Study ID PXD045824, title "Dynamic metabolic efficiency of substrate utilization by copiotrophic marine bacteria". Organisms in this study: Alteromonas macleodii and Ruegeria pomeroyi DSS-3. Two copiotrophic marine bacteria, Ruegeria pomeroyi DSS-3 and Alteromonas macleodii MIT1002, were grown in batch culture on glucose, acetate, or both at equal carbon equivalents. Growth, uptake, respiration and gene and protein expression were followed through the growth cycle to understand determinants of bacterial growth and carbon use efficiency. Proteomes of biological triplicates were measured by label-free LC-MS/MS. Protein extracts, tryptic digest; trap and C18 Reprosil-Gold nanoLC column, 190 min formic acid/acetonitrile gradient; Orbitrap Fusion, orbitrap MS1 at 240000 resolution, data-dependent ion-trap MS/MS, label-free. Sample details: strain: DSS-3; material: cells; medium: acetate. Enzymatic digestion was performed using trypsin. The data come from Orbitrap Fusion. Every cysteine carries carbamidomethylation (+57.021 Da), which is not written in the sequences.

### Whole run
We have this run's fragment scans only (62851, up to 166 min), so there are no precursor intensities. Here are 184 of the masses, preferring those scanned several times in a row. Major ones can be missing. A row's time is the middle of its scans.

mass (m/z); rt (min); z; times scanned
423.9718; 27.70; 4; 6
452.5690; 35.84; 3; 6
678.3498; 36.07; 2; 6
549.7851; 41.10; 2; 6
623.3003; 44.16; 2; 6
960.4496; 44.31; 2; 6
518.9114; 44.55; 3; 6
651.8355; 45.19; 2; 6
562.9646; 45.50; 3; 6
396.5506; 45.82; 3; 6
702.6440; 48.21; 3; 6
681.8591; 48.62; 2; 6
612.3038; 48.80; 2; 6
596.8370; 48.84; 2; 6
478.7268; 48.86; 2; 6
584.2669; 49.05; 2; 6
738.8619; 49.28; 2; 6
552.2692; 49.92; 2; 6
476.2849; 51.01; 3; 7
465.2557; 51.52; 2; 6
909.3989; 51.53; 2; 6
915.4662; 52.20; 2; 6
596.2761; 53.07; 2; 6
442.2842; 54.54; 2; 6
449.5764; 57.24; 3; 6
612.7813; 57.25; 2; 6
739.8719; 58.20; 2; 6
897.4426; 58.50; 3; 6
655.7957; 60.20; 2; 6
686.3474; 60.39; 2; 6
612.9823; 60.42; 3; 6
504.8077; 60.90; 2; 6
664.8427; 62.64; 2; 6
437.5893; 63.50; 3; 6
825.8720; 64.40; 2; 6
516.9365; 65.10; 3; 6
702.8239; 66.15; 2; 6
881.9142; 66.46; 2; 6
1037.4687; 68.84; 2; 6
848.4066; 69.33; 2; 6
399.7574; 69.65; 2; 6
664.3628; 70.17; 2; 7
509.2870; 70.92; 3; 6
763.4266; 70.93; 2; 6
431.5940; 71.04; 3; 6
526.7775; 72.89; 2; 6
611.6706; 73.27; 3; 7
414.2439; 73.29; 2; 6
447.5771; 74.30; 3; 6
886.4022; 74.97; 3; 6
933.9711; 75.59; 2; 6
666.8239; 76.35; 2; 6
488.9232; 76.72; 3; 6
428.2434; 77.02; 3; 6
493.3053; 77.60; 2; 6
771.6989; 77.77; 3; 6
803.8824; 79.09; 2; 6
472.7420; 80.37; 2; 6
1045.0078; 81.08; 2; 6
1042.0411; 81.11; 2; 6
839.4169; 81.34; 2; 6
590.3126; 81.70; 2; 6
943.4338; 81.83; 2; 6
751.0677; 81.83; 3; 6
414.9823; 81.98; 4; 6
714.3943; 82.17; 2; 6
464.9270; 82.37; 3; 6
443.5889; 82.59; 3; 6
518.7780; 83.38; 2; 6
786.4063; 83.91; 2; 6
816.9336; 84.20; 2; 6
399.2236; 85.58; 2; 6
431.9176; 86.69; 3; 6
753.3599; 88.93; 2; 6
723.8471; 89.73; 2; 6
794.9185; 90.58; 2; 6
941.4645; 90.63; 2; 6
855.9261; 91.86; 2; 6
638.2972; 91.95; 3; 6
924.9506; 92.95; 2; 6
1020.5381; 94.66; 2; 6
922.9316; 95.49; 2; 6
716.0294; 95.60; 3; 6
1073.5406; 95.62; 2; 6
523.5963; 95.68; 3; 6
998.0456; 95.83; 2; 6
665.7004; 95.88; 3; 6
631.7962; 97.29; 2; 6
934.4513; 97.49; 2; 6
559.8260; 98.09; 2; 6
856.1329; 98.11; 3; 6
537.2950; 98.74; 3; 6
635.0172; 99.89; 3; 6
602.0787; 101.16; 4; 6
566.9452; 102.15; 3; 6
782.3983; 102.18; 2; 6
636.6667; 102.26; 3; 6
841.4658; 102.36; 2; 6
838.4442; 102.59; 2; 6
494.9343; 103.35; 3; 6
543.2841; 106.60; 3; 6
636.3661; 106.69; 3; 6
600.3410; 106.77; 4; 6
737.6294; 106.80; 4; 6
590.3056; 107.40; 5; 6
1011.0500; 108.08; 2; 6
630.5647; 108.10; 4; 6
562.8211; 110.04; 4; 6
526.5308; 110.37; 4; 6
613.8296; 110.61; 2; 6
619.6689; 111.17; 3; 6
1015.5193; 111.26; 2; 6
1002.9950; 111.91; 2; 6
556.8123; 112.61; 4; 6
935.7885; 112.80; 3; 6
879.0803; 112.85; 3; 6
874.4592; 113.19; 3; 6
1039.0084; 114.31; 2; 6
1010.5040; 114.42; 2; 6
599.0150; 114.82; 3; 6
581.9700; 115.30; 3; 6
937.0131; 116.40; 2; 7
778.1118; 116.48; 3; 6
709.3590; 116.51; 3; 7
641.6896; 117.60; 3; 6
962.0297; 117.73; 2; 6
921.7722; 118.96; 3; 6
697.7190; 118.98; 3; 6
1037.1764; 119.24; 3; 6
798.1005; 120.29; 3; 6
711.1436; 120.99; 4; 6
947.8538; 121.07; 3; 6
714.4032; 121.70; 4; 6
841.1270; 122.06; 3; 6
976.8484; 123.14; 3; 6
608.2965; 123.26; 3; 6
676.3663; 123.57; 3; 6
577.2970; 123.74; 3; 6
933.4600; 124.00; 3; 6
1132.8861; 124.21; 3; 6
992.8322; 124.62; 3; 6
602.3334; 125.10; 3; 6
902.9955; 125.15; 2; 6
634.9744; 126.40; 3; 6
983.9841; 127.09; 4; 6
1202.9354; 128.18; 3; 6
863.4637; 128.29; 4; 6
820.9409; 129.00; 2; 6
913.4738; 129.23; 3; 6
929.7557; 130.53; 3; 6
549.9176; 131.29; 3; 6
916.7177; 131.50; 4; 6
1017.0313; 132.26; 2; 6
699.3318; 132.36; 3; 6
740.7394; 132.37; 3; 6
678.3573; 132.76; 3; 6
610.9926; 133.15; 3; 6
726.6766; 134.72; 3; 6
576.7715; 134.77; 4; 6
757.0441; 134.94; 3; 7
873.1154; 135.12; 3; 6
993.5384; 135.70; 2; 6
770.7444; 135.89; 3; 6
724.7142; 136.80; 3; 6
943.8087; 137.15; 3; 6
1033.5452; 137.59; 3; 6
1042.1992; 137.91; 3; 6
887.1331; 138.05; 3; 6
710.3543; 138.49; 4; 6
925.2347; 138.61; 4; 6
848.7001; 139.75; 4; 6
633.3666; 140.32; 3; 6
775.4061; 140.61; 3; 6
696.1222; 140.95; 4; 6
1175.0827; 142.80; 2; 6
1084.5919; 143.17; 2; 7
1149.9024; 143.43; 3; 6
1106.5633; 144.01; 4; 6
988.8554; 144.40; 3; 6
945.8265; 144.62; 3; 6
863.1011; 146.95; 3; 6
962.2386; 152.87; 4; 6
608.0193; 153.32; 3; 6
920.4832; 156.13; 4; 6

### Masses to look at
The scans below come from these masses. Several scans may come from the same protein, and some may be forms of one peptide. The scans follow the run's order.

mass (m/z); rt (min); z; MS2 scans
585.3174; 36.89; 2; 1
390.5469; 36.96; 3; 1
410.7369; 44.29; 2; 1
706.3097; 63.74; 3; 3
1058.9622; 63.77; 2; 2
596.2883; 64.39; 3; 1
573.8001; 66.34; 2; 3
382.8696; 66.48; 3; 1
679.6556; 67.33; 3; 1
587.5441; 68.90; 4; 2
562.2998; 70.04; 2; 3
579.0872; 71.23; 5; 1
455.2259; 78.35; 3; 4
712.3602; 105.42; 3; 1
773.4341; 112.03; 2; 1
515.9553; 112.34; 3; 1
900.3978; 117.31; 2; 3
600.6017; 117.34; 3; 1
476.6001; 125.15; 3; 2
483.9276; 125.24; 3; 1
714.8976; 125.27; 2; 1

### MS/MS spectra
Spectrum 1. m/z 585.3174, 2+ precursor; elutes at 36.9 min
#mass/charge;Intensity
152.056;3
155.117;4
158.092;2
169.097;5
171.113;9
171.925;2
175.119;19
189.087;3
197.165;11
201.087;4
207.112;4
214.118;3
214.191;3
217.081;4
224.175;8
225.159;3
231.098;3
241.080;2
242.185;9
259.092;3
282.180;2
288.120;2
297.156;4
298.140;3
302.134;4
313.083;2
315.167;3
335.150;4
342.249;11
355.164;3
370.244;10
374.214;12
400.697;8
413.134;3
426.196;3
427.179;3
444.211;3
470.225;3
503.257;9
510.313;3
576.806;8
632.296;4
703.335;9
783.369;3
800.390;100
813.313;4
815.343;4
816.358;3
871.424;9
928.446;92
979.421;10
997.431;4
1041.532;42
Labelled peaks:
ion	m/z
y1 +R	175.119
y4 +AGA	374.214
y5 +E	503.257
y6 +E	632.296
y7 +A	703.335
y8 +P	800.390
y8(2+)	400.697
y9 +A	871.424
y10 +G	928.446
y11 +L	1041.532
b2 +KL	242.185
b4 +GA	370.244
y1-17	158.092
y8-17	783.369
b2-18	224.175
b2-17	225.159
b3-17	282.180
a2	214.191
a4	342.249
precursor-17(2+)	576.806
int. AP	169.097
int. LG	171.113
int. AE	201.087
int. EE-28	231.098
int. EE-18	241.080
int. EE	259.092
int. GAPA	297.156
int. PAE	298.140
int. PAEE	427.179
Ranking:
* KLGAPAEEAGAR [high]
Source protein: Holliday junction branch migration complex subunit RuvB (ruvB, Q5LNT8)

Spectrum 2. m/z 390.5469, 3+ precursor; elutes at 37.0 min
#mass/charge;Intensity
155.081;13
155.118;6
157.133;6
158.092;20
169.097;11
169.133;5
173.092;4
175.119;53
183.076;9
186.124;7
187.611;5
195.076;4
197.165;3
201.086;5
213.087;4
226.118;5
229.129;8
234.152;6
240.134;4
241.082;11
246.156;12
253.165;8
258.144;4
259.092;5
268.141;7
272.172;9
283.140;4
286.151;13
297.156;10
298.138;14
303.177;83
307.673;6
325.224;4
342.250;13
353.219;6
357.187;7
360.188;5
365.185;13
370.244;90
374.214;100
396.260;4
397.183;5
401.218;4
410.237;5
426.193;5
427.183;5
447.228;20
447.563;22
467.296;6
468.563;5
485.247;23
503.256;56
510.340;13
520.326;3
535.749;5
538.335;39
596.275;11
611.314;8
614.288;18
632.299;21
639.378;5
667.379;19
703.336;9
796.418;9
The same neutral mass as scan 1, in a different charge state and at about the same time. Recurring here: scan 1's b4, y1, y4, y5, y6 and y7.
Labelled peaks:
ion	m/z
y1 +R	175.119
y2 +A	246.156
y3 +G	303.177
y4 +A	374.214
y4(2+)	187.611
y5 +E	503.256
y6 +E	632.299
y7 +A	703.336
b4	370.244
b5 +P	467.296
b5(2+)	234.152
b6 +A	538.335
b7 +E	667.379
b8 +E	796.418
y1-17	158.092
y2-17	229.129
y3-17	286.151
y4-17	357.187
y5-18	485.247
y6-18	614.288
b4-17	353.219
b6-18	520.326
a4	342.250
a6	510.340
a7	639.378
int. AP	169.097
int. AE-28	173.092
int. AE-18	183.076
int. AE	201.086
int. GAP	226.118
int. APA	240.134
int. EE-18	241.082
int. EE	259.092
int. GAPA	297.156
int. PAE	298.138
int. PAEE	427.183
Ranking:
* KLGAPAEEAGAR [high]
Source protein: Holliday junction branch migration complex subunit RuvB (ruvB, Q5LNT8)

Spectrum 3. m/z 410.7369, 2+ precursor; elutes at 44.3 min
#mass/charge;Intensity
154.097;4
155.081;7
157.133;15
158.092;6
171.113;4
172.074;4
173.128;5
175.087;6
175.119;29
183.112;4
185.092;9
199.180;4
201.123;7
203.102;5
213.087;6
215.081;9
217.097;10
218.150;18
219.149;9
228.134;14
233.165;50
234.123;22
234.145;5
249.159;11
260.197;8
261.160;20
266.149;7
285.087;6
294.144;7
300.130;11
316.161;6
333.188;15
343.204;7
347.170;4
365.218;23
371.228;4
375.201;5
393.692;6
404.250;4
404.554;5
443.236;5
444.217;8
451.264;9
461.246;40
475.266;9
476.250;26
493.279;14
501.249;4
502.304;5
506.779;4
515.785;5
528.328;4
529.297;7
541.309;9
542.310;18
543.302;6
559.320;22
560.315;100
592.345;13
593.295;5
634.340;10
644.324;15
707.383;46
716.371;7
Labelled peaks:
ion	m/z
y1 +R	175.119
y3 +SA	333.188
y4 +Q	461.246
y5 +V	560.315
y6 +F	707.383
b2 +IF	261.160
y1-17	158.092
y3-17	316.161
y4-18	443.236
y4-17	444.217
a2	233.165
int. VQ	228.134
int. FVQ	375.201
Ranking:
* IFVQSAR [high]
Source protein: Holliday junction branch migration complex subunit RuvB (ruvB, Q5LNT8)

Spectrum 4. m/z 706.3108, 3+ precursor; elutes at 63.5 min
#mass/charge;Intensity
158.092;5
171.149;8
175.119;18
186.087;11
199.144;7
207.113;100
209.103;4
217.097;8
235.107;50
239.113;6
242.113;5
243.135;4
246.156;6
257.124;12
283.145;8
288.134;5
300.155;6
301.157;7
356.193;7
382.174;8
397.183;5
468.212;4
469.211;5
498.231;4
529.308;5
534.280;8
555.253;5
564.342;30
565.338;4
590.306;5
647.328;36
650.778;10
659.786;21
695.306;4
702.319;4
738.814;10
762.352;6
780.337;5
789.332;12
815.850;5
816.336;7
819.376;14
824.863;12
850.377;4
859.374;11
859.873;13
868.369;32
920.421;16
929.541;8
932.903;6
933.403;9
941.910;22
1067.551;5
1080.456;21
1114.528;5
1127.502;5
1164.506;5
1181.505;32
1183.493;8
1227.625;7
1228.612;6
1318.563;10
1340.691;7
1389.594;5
Labelled peaks:
ion	m/z
y1 +R	175.119
y2 +A	246.156
y6	590.306
y7 +G	647.328
y8 +D	762.352
y9 +G	819.376
y10 +T	920.421
y11 +C	1080.456
y12 +T	1181.505
y13 +H	1318.563
y13(2+)	659.786
y14 +A	1389.594
y14(2+)	695.306
y15(2+) +S	738.814
y16(2+) +T	789.332
y17(2+) +A	824.863
y18(2+) +S	868.369
y19(2+) +F	941.910
b2 +AY	235.107
b3 +F	382.174
b4 +S	469.211
y1-17	158.092
y13-18(2+)	650.778
y16-18(2+)	780.337
y17-18(2+)	815.850
y17-17(2+)	816.336
y18-18(2+)	859.374
y18-17(2+)	859.873
y19-18(2+)	932.903
y19-17(2+)	933.403
b2-18	217.097
a2	207.113
int. AH	209.103
int. HT	239.113
int. TSAH	397.183
Ranking:
* AYFSATSAHTCTGDGGGMVAR [high]
Source protein: Succinate dehydrogenase flavoprotein subunit (sdhA, Q5LXE8)

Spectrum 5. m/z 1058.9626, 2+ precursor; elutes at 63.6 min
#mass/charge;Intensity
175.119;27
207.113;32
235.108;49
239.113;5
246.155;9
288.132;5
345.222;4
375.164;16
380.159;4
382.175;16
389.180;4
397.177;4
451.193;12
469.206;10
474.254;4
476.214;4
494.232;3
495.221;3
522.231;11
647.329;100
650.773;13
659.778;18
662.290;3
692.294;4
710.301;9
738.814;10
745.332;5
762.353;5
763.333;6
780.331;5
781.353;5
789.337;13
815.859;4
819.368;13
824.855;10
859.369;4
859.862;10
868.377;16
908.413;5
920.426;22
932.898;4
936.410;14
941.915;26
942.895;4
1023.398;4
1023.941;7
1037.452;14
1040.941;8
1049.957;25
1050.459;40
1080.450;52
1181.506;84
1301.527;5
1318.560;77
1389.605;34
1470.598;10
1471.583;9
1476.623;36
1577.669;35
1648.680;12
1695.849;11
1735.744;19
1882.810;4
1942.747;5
The same neutral mass as scan 4, in a different charge state and at about the same time. The peaks in common include that scan's y13, y13(2+), y14, y15(2+), y16(2+), y17(2+), y18(2+) and y19(2+).
Labelled peaks:
ion	m/z
y1 +R	175.119
y2 +A	246.155
y3 +V	345.222
y7	647.329
y8 +D	762.353
y9 +G	819.368
y10 +T	920.426
y11 +C	1080.450
y12 +T	1181.506
y13 +H	1318.560
y13(2+)	659.778
y14 +A	1389.605
y15 +S	1476.623
y15(2+)	738.814
y16 +T	1577.669
y16(2+)	789.337
y17(2+) +A	824.855
y18 +S	1735.744
y18(2+)	868.377
y19 +F	1882.810
y19(2+)	941.915
b2 +AY	235.108
b3 +F	382.175
b4 +S	469.206
b9	936.410
b10 +T	1037.452
b14	1470.598
y8-17	745.332
y13-17	1301.527
y13-18(2+)	650.773
y16-18(2+)	780.331
y17-18(2+)	815.859
y18-18(2+)	859.369
y18-17(2+)	859.862
y19-18(2+)	932.898
b4-18	451.193
b5-18	522.231
b7-18	710.301
b8-18	781.353
a2	207.113
precursor-18(2+)	1049.957
precursor-17(2+)	1050.459
int. HT	239.113
Ranking:
* AYFSATSAHTCTGDGGGMVAR [high]
Source protein: Succinate dehydrogenase flavoprotein subunit (sdhA, Q5LXE8)

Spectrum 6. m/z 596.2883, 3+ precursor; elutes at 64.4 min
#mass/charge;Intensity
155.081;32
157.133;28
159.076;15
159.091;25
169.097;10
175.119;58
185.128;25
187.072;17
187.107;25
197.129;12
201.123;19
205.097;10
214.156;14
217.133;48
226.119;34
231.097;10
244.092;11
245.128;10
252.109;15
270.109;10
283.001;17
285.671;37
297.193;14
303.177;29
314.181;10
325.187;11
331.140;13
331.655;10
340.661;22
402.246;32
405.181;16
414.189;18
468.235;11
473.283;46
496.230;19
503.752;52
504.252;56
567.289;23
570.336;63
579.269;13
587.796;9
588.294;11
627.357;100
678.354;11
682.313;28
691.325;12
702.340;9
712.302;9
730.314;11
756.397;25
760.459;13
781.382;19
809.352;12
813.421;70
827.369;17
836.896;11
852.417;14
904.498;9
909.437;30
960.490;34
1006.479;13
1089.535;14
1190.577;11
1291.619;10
Labelled peaks:
ion	m/z
y1 +R	175.119
y2 +Q	303.177
y3 +V	402.246
y4 +A	473.283
y5 +P	570.336
y5(2+)	285.671
y6 +G	627.357
y6(2+)	314.181
y7 +E	756.397
y8 +G	813.421
y9 +F	960.490
y10 +E	1089.535
y11 +T	1190.577
y12 +T	1291.619
b2 +PF	245.128
b5 +GGH	496.230
b8 +TTE	827.369
b8(2+)	414.189
y16-17(2+)	836.896
b6-18	579.269
b7-18(2+)	340.661
b8-18	809.352
b8-18(2+)	405.181
a2	217.133
a5	468.235
int. GP	155.081
int. GE-28	159.076
int. PA	169.097
int. GE	187.072
int. FG	205.097
int. GPA	226.119
int. TE	231.097
int. GEG	244.092
int. GGH	252.109
int. GPAV	325.187
Ranking:
* PFGGHTTEFGEGPAVQR [high]
Source protein: Succinate dehydrogenase flavoprotein subunit (sdhA, Q5LXE8)

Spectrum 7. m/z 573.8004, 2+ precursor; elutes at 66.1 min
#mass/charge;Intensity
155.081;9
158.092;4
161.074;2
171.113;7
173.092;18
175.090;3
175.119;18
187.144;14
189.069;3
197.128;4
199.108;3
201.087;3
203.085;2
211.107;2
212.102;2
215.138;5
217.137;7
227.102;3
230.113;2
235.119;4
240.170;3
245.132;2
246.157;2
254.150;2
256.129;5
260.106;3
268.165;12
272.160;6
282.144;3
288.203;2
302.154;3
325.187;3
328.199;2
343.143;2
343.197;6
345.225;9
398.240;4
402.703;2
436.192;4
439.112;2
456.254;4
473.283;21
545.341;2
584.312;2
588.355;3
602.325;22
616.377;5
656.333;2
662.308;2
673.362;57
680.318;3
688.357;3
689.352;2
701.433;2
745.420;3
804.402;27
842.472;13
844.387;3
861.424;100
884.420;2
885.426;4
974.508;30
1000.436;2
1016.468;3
Labelled peaks:
ion	m/z
y1 +R	175.119
y2 +L	288.203
y3 +G	345.225
y4 +Q	473.283
y5 +E	602.325
y6 +A	673.362
y7 +M	804.402
y7(2+)	402.703
y8 +G	861.424
y9 +L	974.508
b2 +AT	173.092
b4 +LG	343.197
y1-17	158.092
y3-17	328.199
y4-17	456.254
y5-18	584.312
y6-17	656.333
b2-18	155.081
b3-18	268.165
b4-18	325.187
int. GM-28	161.074
int. LG	171.113
int. MA-28	175.090
int. TL-28	187.144
int. GM	189.069
int. TL-18	197.128
int. AE	201.087
int. MA	203.085
int. TL	215.138
int. TLG-18	254.150
int. GMA	260.106
int. TLG	272.160
int. LGM	302.154
Ranking:
* ATLGMAEQGLR [high]
Source protein: Succinate dehydrogenase flavoprotein subunit (sdhA, Q5LXE8)

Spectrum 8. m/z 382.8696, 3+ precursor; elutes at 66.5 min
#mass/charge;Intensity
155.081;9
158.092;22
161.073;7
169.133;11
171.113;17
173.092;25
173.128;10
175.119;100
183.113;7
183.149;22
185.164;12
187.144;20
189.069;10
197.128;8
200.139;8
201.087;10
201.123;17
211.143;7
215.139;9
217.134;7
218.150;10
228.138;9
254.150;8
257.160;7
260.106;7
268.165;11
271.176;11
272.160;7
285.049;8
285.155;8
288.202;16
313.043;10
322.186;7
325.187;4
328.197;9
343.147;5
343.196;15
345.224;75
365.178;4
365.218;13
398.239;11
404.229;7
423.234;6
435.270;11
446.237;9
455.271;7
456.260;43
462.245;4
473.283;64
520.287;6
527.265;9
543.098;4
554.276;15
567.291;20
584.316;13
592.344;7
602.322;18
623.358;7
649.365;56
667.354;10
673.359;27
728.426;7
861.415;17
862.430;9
The same neutral mass as scan 7, in a different charge state and at about the same time. The peaks in common include scan 7's b4, y1, y2, y3, y4, y5, y6 and y8.
Labelled peaks:
ion	m/z
y1 +R	175.119
y2 +L	288.202
y3 +G	345.224
y4 +Q	473.283
y5 +E	602.322
y6 +A	673.359
y8 +GM	861.415
b2 +AT	173.092
b4 +LG	343.196
y1-17	158.092
y2-17	271.176
y3-17	328.197
y4-18	455.271
y4-17	456.260
y5-18	584.316
b2-18	155.081
b3-18	268.165
b4-18	325.187
b6-18	527.265
int. GM-28	161.073
int. LG	171.113
int. TL-28	187.144
int. GM	189.069
int. TL-18	197.128
int. AE	201.087
int. TL	215.139
int. TLG-18	254.150
int. GMA	260.106
int. TLG	272.160
Ranking:
* ATLGMAEQGLR [high]
Source protein: Succinate dehydrogenase flavoprotein subunit (sdhA, Q5LXE8)

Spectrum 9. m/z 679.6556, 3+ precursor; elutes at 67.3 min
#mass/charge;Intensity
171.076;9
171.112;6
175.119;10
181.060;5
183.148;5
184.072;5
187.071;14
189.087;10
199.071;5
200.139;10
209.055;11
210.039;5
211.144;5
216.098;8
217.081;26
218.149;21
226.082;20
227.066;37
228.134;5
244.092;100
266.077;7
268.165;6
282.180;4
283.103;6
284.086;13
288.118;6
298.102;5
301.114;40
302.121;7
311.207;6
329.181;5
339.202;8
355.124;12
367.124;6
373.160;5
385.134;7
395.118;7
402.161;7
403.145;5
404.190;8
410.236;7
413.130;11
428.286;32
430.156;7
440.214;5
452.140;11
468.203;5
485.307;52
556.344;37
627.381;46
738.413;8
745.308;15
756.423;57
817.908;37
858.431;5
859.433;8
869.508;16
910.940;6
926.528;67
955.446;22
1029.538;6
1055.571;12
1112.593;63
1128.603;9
Labelled peaks:
ion	m/z
y1 +R	175.119
y3 +ND	404.190
y6 +PED	745.308
y6(2+)	373.160
y8 +PL	955.446
y14(2+)	817.908
y16(2+) +AD	910.940
b2 +TD	217.081
b3 +A	288.118
b4 +D	403.145
b2-18	199.071
b4-18	385.134
a2	189.087
Ranking:
* TDADPTLRPDPLPEDNDR [fairly high]
Source protein: Holliday junction branch migration complex subunit RuvB (ruvB, Q5LNT8)
Another precursor seems to contribute: DQGEGLEAAGPLAK (2+, m/z 678.34): y2 218.149, b2 244.092, b3 301.114, y4 428.286, b4 430.156, y5 485.307, y6 556.344, y7 627.381, y8 756.423, y9 869.508, y10 926.528, y11 1055.571, y12 1112.593

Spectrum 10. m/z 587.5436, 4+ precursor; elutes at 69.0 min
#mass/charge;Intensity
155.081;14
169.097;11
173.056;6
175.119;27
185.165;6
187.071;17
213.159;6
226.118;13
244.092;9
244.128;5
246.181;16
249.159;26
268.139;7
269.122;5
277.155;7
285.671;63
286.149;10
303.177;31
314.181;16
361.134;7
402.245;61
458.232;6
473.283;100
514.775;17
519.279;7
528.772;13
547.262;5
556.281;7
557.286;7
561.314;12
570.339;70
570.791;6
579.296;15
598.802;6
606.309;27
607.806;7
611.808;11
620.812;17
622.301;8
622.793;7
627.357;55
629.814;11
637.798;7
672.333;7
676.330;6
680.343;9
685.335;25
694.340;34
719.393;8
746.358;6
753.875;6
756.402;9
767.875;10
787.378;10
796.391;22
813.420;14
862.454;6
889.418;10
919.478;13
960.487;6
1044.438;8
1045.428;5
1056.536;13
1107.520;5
Compared with scan 6, the neutral mass is about 560.30 Da heavier. Shared peaks include that scan's y4, y5, y5(2+), y6, y6(2+), y7, y8 and y9. Shifted by that mass, divided by the ion's charge: scan 6's b5 to 1056.536 (b9 here), b8(2+) to 694.340 (b12(2+) here).
Labelled peaks:
ion	m/z
y1 +R	175.119
y2 +Q	303.177
y3 +V	402.245
y4 +A	473.283
y5 +P	570.339
y5(2+)	285.671
y6 +G	627.357
y6(2+)	314.181
y7 +E	756.402
y8 +G	813.420
y9 +F	960.487
b2 +IY	277.155
b4 +QR	561.314
b7 +PFG	862.454
b8 +G	919.478
b9 +H	1056.536
b9(2+)	528.772
b10(2+) +T	579.296
b11(2+) +T	629.814
b12(2+) +E	694.340
b13(2+) +F	767.875
b14(2+) +G	796.391
b16(2+) +EG	889.418
y2-17	286.149
y12-17(2+)	637.798
b11-18(2+)	620.812
b12-18(2+)	685.335
b14-18(2+)	787.378
a2	249.159
int. GP	155.081
int. PA	169.097
int. GE	187.071
int. GPA	226.118
int. GEG	244.092
Ranking:
* IYQRPFGGHTTEFGEGPAVQR [high]
Source protein: Succinate dehydrogenase flavoprotein subunit (sdhA, Q5LXE8)

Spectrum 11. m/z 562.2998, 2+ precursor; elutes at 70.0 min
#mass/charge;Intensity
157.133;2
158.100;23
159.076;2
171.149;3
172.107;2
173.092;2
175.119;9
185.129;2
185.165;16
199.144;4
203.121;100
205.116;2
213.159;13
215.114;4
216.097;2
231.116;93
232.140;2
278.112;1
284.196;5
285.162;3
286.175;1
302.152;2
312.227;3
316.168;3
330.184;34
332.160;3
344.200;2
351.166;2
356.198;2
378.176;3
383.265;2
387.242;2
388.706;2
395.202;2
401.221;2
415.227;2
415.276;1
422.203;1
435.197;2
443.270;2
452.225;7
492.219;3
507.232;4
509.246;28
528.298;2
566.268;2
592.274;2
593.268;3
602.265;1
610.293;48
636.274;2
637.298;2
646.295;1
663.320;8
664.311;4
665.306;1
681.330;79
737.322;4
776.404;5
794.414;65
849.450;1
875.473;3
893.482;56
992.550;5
Labelled peaks:
ion	m/z
y1 +R	175.119
y2 +G	232.140
y3 +Y	395.202
y4 +G	452.225
y5 +G	509.246
y6 +T	610.293
y7 +A	681.330
y8 +L	794.414
y9 +V	893.482
y10 +V	992.550
b2 +MV	231.116
b3 +V	330.184
b4 +L	443.270
y2-17	215.114
y3-17	378.176
y4-17	435.197
y5-17	492.219
y6-17	593.268
y7-18	663.320
y7-18(2+)	332.160
y8-18	776.404
y8-18(2+)	388.706
y9-18	875.473
a2	203.121
a4	415.276
int. LA-28	157.133
int. TG	159.076
int. VV-28	171.149
int. AT	173.092
int. LA	185.129
int. VL-28	185.165
int. VV	199.144
int. VL	213.159
int. TGG	216.097
int. GGY	278.112
int. VLA	284.196
int. LAT	286.175
int. VVL	312.227
int. VVLA	383.265
Ranking:
* MVVLATGGYGR [high]
Source protein: Succinate dehydrogenase flavoprotein subunit (sdhA, Q5LXE8)

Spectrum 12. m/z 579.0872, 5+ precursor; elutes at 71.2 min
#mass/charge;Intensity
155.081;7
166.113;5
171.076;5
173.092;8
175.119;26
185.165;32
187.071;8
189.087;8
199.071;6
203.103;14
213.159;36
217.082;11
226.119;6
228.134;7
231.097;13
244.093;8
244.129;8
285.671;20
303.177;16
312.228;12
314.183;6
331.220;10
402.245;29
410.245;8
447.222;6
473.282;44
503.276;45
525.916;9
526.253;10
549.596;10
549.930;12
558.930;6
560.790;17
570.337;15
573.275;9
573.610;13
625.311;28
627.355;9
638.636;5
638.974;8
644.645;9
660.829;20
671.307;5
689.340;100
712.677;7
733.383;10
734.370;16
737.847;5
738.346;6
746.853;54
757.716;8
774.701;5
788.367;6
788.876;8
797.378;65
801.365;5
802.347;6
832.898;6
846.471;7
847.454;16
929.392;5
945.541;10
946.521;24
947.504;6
Against scan 10, the neutral mass is about 544.25 Da heavier. Shared peaks include that scan's y1, y2, y3, y4, y5, y5(2+), y6 and y6(2+).
Labelled peaks:
ion	m/z
y1 +R	175.119
y2 +Q	303.177
y3 +V	402.245
y4 +A	473.282
y5 +P	570.337
y5(2+)	285.671
y6 +G	627.355
y6(2+)	314.183
b2 +TE	231.097
b17(3+)	644.645
b19(3+) +FG	712.677
b21(3+) +EG	774.701
a2	203.103
int. GPA	226.119
int. GEG	244.093
Ranking:
* TEEGKIYQRPFGGHTTEFGEGPAVQR [fairly high]
Source protein: Succinate dehydrogenase flavoprotein subunit (sdhA, Q5LXE8)

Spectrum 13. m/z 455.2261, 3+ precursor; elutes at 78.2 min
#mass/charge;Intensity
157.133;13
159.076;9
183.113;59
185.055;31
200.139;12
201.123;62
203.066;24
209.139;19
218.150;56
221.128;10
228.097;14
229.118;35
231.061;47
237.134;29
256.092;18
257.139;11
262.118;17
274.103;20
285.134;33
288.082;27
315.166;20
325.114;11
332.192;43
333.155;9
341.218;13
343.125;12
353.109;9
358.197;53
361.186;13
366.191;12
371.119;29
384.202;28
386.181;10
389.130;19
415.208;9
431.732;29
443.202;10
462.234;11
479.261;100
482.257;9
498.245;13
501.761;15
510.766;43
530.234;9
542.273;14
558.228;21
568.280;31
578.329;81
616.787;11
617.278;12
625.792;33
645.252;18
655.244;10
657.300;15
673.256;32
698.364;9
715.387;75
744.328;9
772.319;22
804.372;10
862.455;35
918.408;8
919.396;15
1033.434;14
Labelled peaks:
ion	m/z
y2 +AK	218.150
y3 +N	332.192
y4 +F	479.261
y5 +V	578.329
y6 +H	715.387
y6(2+)	358.197
y7 +F	862.455
y7(2+)	431.732
y8(2+) +T	482.257
y9(2+) +G	510.766
y10(2+) +D	568.280
y11(2+) +D	625.792
b2 +LD	229.118
y2-18	200.139
y3-17	315.166
y4-17	462.234
y6-17	698.364
y9-18(2+)	501.761
y11-18(2+)	616.787
y11-17(2+)	617.278
a2	201.123
int. GT	159.076
int. DD-28	203.066
int. HV-28	209.139
int. DD	231.061
int. HV	237.134
int. DGT-18	256.092
int. FH-28	257.139
int. FN	262.118
int. DGT	274.103
int. FH	285.134
int. DDG	288.082
int. FNA	333.155
int. VFN	361.186
int. FHV	384.202
int. TFH	386.181
int. DDGT	389.130
int. GTFH	443.202
int. HVFN	498.245
Ranking:
* LDDGTFHVFNAK [high]
Source protein: Succinate dehydrogenase flavoprotein subunit (sdhA, Q5LXE8)

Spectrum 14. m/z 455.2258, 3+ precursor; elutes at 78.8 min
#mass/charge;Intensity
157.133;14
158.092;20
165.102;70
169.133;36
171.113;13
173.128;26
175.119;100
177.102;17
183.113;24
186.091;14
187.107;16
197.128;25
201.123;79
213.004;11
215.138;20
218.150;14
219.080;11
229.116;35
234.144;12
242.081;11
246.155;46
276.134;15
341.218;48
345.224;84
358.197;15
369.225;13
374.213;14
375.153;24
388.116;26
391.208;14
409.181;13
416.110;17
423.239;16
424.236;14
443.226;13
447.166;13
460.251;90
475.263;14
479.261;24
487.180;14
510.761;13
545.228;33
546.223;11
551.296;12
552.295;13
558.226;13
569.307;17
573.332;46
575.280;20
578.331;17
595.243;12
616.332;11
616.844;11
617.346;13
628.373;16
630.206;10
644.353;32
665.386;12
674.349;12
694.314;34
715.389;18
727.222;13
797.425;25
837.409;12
Same precursor as scan 13. Recurring here: scan 13's b2, y2, y4, y5, y6, y6(2+) and y9(2+).
Labelled peaks:
ion	m/z
y2 +AK	218.150
y4 +FN	479.261
y5 +V	578.331
y6 +H	715.389
y6(2+)	358.197
y9(2+) +GTF	510.761
b2 +LD	229.116
a2	201.123
Ranking:
* LDDGTFHVFNAK [fairly high]
Source protein: Succinate dehydrogenase flavoprotein subunit (sdhA, Q5LXE8)
Another precursor seems to contribute: VDGHVDAVLDAVR (3+, m/z 455.91): y1 175.119, y3 345.224, b4 409.181, y4 460.251, y5 573.332, b7 694.314

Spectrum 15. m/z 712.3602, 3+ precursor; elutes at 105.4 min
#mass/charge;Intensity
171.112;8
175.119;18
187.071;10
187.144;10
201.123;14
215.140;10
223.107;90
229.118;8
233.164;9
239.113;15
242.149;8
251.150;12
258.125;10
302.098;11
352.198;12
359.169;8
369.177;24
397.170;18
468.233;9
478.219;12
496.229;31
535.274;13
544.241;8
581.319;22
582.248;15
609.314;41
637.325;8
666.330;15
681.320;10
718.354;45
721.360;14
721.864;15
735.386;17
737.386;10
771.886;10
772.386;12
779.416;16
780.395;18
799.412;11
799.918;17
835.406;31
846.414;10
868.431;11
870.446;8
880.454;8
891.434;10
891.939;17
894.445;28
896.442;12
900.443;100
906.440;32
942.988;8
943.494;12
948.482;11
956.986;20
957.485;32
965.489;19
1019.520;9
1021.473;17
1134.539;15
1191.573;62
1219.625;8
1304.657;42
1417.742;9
Labelled peaks:
ion	m/z
y2 +FG	223.107
b2 +AW	258.125
b3 +T	359.169
b4 +H	496.229
b5 +L	609.314
b6 +G	666.330
b7 +L	779.416
b8 +D	894.445
b9 +A	965.489
b14(2+)	735.386
b15(2+) +Q	799.412
b17(2+) +SD	900.443
b18(2+) +L	956.986
b4-18	478.219
b17-18(2+)	891.434
b17-17(2+)	891.939
a4	468.233
a5	581.319
int. THL	352.198
int. PPGQSD	582.248
b15(2+) iso1	799.918
b18(2+) iso1	957.485
Ranking:
* AWTHLGLDAPRPPGQSDLFG [high]
Source protein: Holliday junction branch migration complex subunit RuvB (ruvB, Q5LNT8)

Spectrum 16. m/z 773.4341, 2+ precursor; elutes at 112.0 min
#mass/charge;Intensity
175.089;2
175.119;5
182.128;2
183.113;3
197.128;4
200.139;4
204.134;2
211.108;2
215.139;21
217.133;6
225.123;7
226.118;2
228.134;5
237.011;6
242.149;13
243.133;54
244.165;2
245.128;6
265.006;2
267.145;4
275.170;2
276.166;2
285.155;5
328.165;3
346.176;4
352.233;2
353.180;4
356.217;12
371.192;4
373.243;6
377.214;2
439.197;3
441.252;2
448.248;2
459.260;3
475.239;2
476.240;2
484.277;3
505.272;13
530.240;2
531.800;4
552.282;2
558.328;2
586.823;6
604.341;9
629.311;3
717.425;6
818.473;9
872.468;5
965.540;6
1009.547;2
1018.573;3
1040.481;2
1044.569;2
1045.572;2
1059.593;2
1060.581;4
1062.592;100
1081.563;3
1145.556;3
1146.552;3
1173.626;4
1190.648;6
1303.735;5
Labelled peaks:
ion	m/z
y1 +R	175.119
y2 +T	276.166
y3 +T	377.214
y4 +A	448.248
y5 +G	505.272
y6 +V	604.341
y7 +L	717.425
y8 +T	818.473
y9 +F	965.540
y10 +P	1062.592
y10(2+)	531.800
y11 +Q	1190.648
y12 +L	1303.735
b2 +IE	243.133
b3 +L	356.217
b4 +Q	484.277
y10-17	1045.572
y11-17	1173.626
y11-18(2+)	586.823
b2-18	225.123
a2	215.139
int. PF-28	217.133
int. QP	226.118
int. VGA	228.134
int. LQ	242.149
int. PF	245.128
int. PFT-18	328.165
int. PFT	346.176
int. ELQ-18	353.180
int. ELQ	371.192
int. PFTL	459.260
int. PFTLV	558.328
Ranking:
* IELQPFTLVGATTR [high]
Source protein: Holliday junction branch migration complex subunit RuvB (ruvB, Q5LNT8)

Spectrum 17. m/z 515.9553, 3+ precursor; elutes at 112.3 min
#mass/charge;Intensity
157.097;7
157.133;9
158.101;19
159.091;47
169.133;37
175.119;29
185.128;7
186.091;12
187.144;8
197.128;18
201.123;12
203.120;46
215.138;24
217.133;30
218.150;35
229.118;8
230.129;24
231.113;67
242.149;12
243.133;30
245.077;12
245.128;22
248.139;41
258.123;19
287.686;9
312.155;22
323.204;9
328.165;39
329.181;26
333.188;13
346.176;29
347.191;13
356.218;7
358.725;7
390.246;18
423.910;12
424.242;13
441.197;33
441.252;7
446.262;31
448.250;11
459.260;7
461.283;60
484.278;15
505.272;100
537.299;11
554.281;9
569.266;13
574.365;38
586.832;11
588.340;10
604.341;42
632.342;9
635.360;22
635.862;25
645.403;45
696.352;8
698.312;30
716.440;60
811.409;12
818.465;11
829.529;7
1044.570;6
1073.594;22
The same neutral mass as scan 16, in a different charge state and at about the same time. Shared peaks include scan 16's b2, b3, b4, y1, y4, y5, y6 and y8.
Labelled peaks:
ion	m/z
y1 +R	175.119
y4 +ATT	448.250
y5 +G	505.272
y6 +V	604.341
y8 +TL	818.465
b2 +IE	243.133
b3 +L	356.218
b4 +Q	484.278
y10-18	1044.570
y11-18(2+)	586.832
a2	215.138
Ranking:
* IELQPFTLVGATTR [fairly high]
Source protein: Holliday junction branch migration complex subunit RuvB (ruvB, Q5LNT8)
Another precursor seems to contribute: QFPVDEIAALASRK (3+, m/z 515.62): y3 390.246, y4 461.283, y5 574.365, y6 645.403, y7 716.440, y8 829.529, y10 1073.594

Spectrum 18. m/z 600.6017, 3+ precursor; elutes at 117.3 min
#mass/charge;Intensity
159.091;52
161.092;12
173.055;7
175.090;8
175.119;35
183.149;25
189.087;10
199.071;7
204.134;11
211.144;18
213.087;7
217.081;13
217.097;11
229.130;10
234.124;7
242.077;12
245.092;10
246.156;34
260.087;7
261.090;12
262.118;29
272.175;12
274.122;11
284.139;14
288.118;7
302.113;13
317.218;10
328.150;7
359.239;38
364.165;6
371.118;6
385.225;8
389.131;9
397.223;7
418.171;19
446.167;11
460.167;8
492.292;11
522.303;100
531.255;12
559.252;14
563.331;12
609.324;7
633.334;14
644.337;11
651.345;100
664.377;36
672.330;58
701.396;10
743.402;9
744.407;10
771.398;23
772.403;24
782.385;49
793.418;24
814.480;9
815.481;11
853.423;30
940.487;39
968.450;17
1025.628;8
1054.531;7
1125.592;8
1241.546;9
Labelled peaks:
ion	m/z
y1 +R	175.119
y2 +A	246.156
y3 +L	359.239
y4 +Y	522.303
y5 +E	651.345
y6 +M	782.385
y7 +A	853.423
y8 +D	968.450
y11 +GDT	1241.546
b3 +GSD	260.087
b4 +W	446.167
b5 +L	559.252
y2-17	229.130
y5-18	633.334
b3-18	242.077
a4	418.171
a5	531.255
int. GD	173.055
int. DT-28	189.087
int. DT-18	199.071
int. DT	217.081
int. ME	261.090
int. TDA	288.118
int. DW	302.113
int. GDTD	389.131
immonium W	159.091
Ranking:
* GSDWLGDTDAMEYLAR [high]
Source protein: Succinate dehydrogenase flavoprotein subunit (sdhA, Q5LXE8)
Another precursor seems to contribute: RIDGTEVPLLTPWIGK (3+, m/z 599.01): y2 204.134, y3 317.218, b6 672.330, y6 701.396, b7 771.398, y7 814.480

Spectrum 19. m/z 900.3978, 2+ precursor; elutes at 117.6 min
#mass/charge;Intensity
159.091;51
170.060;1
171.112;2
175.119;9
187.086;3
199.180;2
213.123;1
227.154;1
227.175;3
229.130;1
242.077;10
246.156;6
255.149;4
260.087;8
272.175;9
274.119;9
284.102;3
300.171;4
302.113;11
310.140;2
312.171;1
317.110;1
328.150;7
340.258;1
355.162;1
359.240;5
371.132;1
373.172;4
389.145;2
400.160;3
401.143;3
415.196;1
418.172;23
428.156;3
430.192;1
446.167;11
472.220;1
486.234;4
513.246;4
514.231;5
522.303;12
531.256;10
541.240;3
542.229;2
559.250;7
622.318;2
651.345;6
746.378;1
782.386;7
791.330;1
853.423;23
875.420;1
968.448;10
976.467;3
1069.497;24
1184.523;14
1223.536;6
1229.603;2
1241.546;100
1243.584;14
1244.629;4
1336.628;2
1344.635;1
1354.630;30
Same neutral mass as scan 18, in a different charge state and at about the same time. Recurring here: that scan's y2, y3, y4, y5, y6, y7, y8 and y11.
Labelled peaks:
ion	m/z
y1 +R	175.119
y2 +A	246.156
y3 +L	359.240
y4 +Y	522.303
y5 +E	651.345
y6 +M	782.386
y7 +A	853.423
y8 +D	968.448
y9 +T	1069.497
y10 +D	1184.523
y11 +G	1241.546
y12 +L	1354.630
b3 +GSD	260.087
b4 +W	446.167
b5 +L	559.250
y2-17	229.130
y11-18	1223.536
y12-18	1336.628
b3-18	242.077
b4-18	428.156
b5-18	541.240
a4	418.172
a5	531.256
int. LG	171.112
int. WL-28	272.175
int. DW-28	274.119
int. WL	300.171
int. DW	302.113
int. SDW-18	371.132
int. SDW	389.145
int. DWL	415.196
int. DWLG	472.220
immonium W	159.091
Ranking:
* GSDWLGDTDAMEYLAR [high]
Source protein: Succinate dehydrogenase flavoprotein subunit (sdhA, Q5LXE8)

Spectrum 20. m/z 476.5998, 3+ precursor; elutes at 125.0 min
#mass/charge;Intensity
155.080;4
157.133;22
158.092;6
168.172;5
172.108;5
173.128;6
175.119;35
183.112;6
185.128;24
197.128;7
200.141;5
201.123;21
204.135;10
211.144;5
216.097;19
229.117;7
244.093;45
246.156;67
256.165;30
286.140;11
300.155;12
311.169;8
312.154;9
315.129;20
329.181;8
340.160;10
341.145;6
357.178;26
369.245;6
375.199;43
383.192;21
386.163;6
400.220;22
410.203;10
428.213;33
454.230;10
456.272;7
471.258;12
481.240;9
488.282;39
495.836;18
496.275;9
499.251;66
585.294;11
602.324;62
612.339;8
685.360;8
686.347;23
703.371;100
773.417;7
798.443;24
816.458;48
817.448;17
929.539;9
Labelled peaks:
ion	m/z
y1 +R	175.119
y2 +A	246.156
y3 +E	375.199
y4 +L	488.282
y5 +N	602.324
y6 +T	703.371
y7 +L	816.458
y8 +I	929.539
b3 +AGD	244.093
b4 +L	357.178
b5 +A	428.213
b6 +A	499.251
b7 +I	612.339
y1-17	158.092
y4-17	471.258
y5-17	585.294
y6-18	685.360
y6-17	686.347
y7-18	798.443
y7-17(2+)	400.220
y8-18(2+)	456.272
b5-18	410.203
b6-18	481.240
a3	216.097
a4	329.181
int. LA-28	157.133
int. LA	185.128
int. DL-28	201.123
int. DL	229.117
int. LAA	256.165
int. GDL	286.140
int. DLA	300.155
Ranking:
* AGDLAAILTNLEAR [high]
Source protein: Holliday junction branch migration complex subunit RuvB (ruvB, Q5LNT8)

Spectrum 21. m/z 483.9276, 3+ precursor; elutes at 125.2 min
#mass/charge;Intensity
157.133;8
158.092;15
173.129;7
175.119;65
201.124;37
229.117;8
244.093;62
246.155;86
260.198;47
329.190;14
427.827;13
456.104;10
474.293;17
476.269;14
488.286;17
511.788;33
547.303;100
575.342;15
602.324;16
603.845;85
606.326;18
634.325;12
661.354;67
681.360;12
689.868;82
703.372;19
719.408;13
Labelled peaks: no assignments
Ranking: no confident match

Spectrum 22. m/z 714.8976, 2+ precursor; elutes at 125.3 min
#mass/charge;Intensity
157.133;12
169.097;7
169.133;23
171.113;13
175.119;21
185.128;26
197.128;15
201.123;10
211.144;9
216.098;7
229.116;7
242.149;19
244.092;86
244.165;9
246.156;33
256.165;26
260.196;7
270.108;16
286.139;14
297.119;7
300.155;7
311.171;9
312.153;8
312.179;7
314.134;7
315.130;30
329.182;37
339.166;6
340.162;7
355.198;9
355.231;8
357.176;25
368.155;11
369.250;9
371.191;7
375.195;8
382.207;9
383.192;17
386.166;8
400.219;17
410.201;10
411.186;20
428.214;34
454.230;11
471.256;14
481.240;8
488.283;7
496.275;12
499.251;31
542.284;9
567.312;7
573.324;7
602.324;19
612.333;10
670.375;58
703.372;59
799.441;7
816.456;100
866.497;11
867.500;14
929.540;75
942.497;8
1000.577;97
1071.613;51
Labelled peaks:
ion	m/z
y1 +R	175.119
y2 +A	246.156
y3 +E	375.195
y4 +L	488.283
y5 +N	602.324
y6 +T	703.372
y7 +L	816.456
y8 +I	929.540
y9 +A	1000.577
y10 +A	1071.613
b3 +AGD	244.092
b4 +L	357.176
b5 +A	428.214
b6 +A	499.251
b7 +I	612.333
y4-17	471.256
y7-17(2+)	400.219
b4-18	339.166
b5-18	410.201
b6-18	481.240
a3	216.098
a4	329.182
int. LA-28	157.133
int. LA	185.128
int. DL-28	201.123
int. DL	229.116
int. LAA	256.165
int. GDL	286.139
int. DLA	300.155
int. LAAI	369.250
int. DLAA	371.191
Ranking:
* AGDLAAILTNLEAR isolated at M+1 [high]
Source protein: Holliday junction branch migration complex subunit RuvB (ruvB, Q5LNT8)

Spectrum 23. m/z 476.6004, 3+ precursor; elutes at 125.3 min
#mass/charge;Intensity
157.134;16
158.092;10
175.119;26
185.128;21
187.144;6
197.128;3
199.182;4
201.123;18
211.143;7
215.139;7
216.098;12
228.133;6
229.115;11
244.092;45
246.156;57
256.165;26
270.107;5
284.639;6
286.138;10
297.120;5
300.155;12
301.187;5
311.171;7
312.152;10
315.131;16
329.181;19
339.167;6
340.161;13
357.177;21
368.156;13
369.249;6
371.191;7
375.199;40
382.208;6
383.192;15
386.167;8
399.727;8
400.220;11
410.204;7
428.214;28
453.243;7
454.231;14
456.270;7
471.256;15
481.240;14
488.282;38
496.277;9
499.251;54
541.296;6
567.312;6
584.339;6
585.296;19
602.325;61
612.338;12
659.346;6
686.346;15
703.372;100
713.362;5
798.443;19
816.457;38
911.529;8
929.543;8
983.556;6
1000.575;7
The same precursor as scan 20 and at about the same time. Shared peaks include that scan's y1, y2, y3, y4, y5, y6, y7 and y8.
Labelled peaks:
ion	m/z
y1 +R	175.119
y2 +A	246.156
y3 +E	375.199
y4 +L	488.282
y5 +N	602.325
y6 +T	703.372
y7 +L	816.457
y8 +I	929.543
y9 +A	1000.575
b3 +AGD	244.092
b4 +L	357.177
b5 +A	428.214
b6 +A	499.251
b7 +I	612.338
y1-17	158.092
y4-17	471.256
y5-17	585.296
y6-17	686.346
y7-18	798.443
y7-18(2+)	399.727
y7-17(2+)	400.220
y8-18	911.529
y8-18(2+)	456.270
y9-17	983.556
y11-17(2+)	584.339
b4-18	339.167
b5-18	410.204
b6-18	481.240
a3	216.098
a4	329.181
int. LA-28	157.134
int. LA	185.128
int. LT-28	187.144
int. LT-18	197.128
int. LT	215.139
int. NL	228.133
int. LAA	256.165
int. GDL	286.138
int. DLA	300.155
int. LAAI	369.249
int. DLAA	371.191
Ranking:
* AGDLAAILTNLEAR [high]
Source protein: Holliday junction branch migration complex subunit RuvB (ruvB, Q5LNT8)

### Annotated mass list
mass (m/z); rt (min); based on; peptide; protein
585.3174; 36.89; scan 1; KLGAPAEEAGAR; ruvB
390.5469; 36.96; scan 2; KLGAPAEEAGAR; ruvB
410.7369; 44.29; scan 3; IFVQSAR; ruvB
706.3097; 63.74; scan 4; AYFSATSAHTCTGDGGGMVAR; sdhA
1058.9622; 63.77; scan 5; AYFSATSAHTCTGDGGGMVAR; sdhA
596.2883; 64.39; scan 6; PFGGHTTEFGEGPAVQR; sdhA
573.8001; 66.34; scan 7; ATLGMAEQGLR; sdhA
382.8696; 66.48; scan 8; ATLGMAEQGLR; sdhA
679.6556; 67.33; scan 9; TDADPTLRPDPLPEDNDR; ruvB
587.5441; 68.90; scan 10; IYQRPFGGHTTEFGEGPAVQR; sdhA
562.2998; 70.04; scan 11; MVVLATGGYGR; sdhA
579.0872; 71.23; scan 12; TEEGKIYQRPFGGHTTEFGEGPAVQR; sdhA
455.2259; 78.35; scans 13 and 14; LDDGTFHVFNAK; sdhA
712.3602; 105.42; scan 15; AWTHLGLDAPRPPGQSDLFG; ruvB
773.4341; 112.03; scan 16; IELQPFTLVGATTR; ruvB
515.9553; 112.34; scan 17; IELQPFTLVGATTR; ruvB
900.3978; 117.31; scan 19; GSDWLGDTDAMEYLAR; sdhA
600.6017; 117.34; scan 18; GSDWLGDTDAMEYLAR; sdhA
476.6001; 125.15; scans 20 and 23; AGDLAAILTNLEAR; ruvB
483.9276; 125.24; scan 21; unlabelled; -
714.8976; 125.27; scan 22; AGDLAAILTNLEAR isolated at M+1; ruvB

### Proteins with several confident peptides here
- Scans 1, 2, 3, 9, 15, 16, 17, 20, 22 and 23: 6 peptides of Holliday junction branch migration complex subunit RuvB (ruvB, Q5LNT8). These scans cover residues 2-19, 41-47, 92-105, 148-161, 197-208 and 322-341 of its 341 residues.
- Scans 4, 5, 6, 7, 8, 10, 11, 12, 13, 14, 18 and 19: 8 peptides of Succinate dehydrogenase flavoprotein subunit (sdhA, Q5LXE8). These scans cover residues 25-35, 78-93, 112-137 and 189-232 of its 601 residues.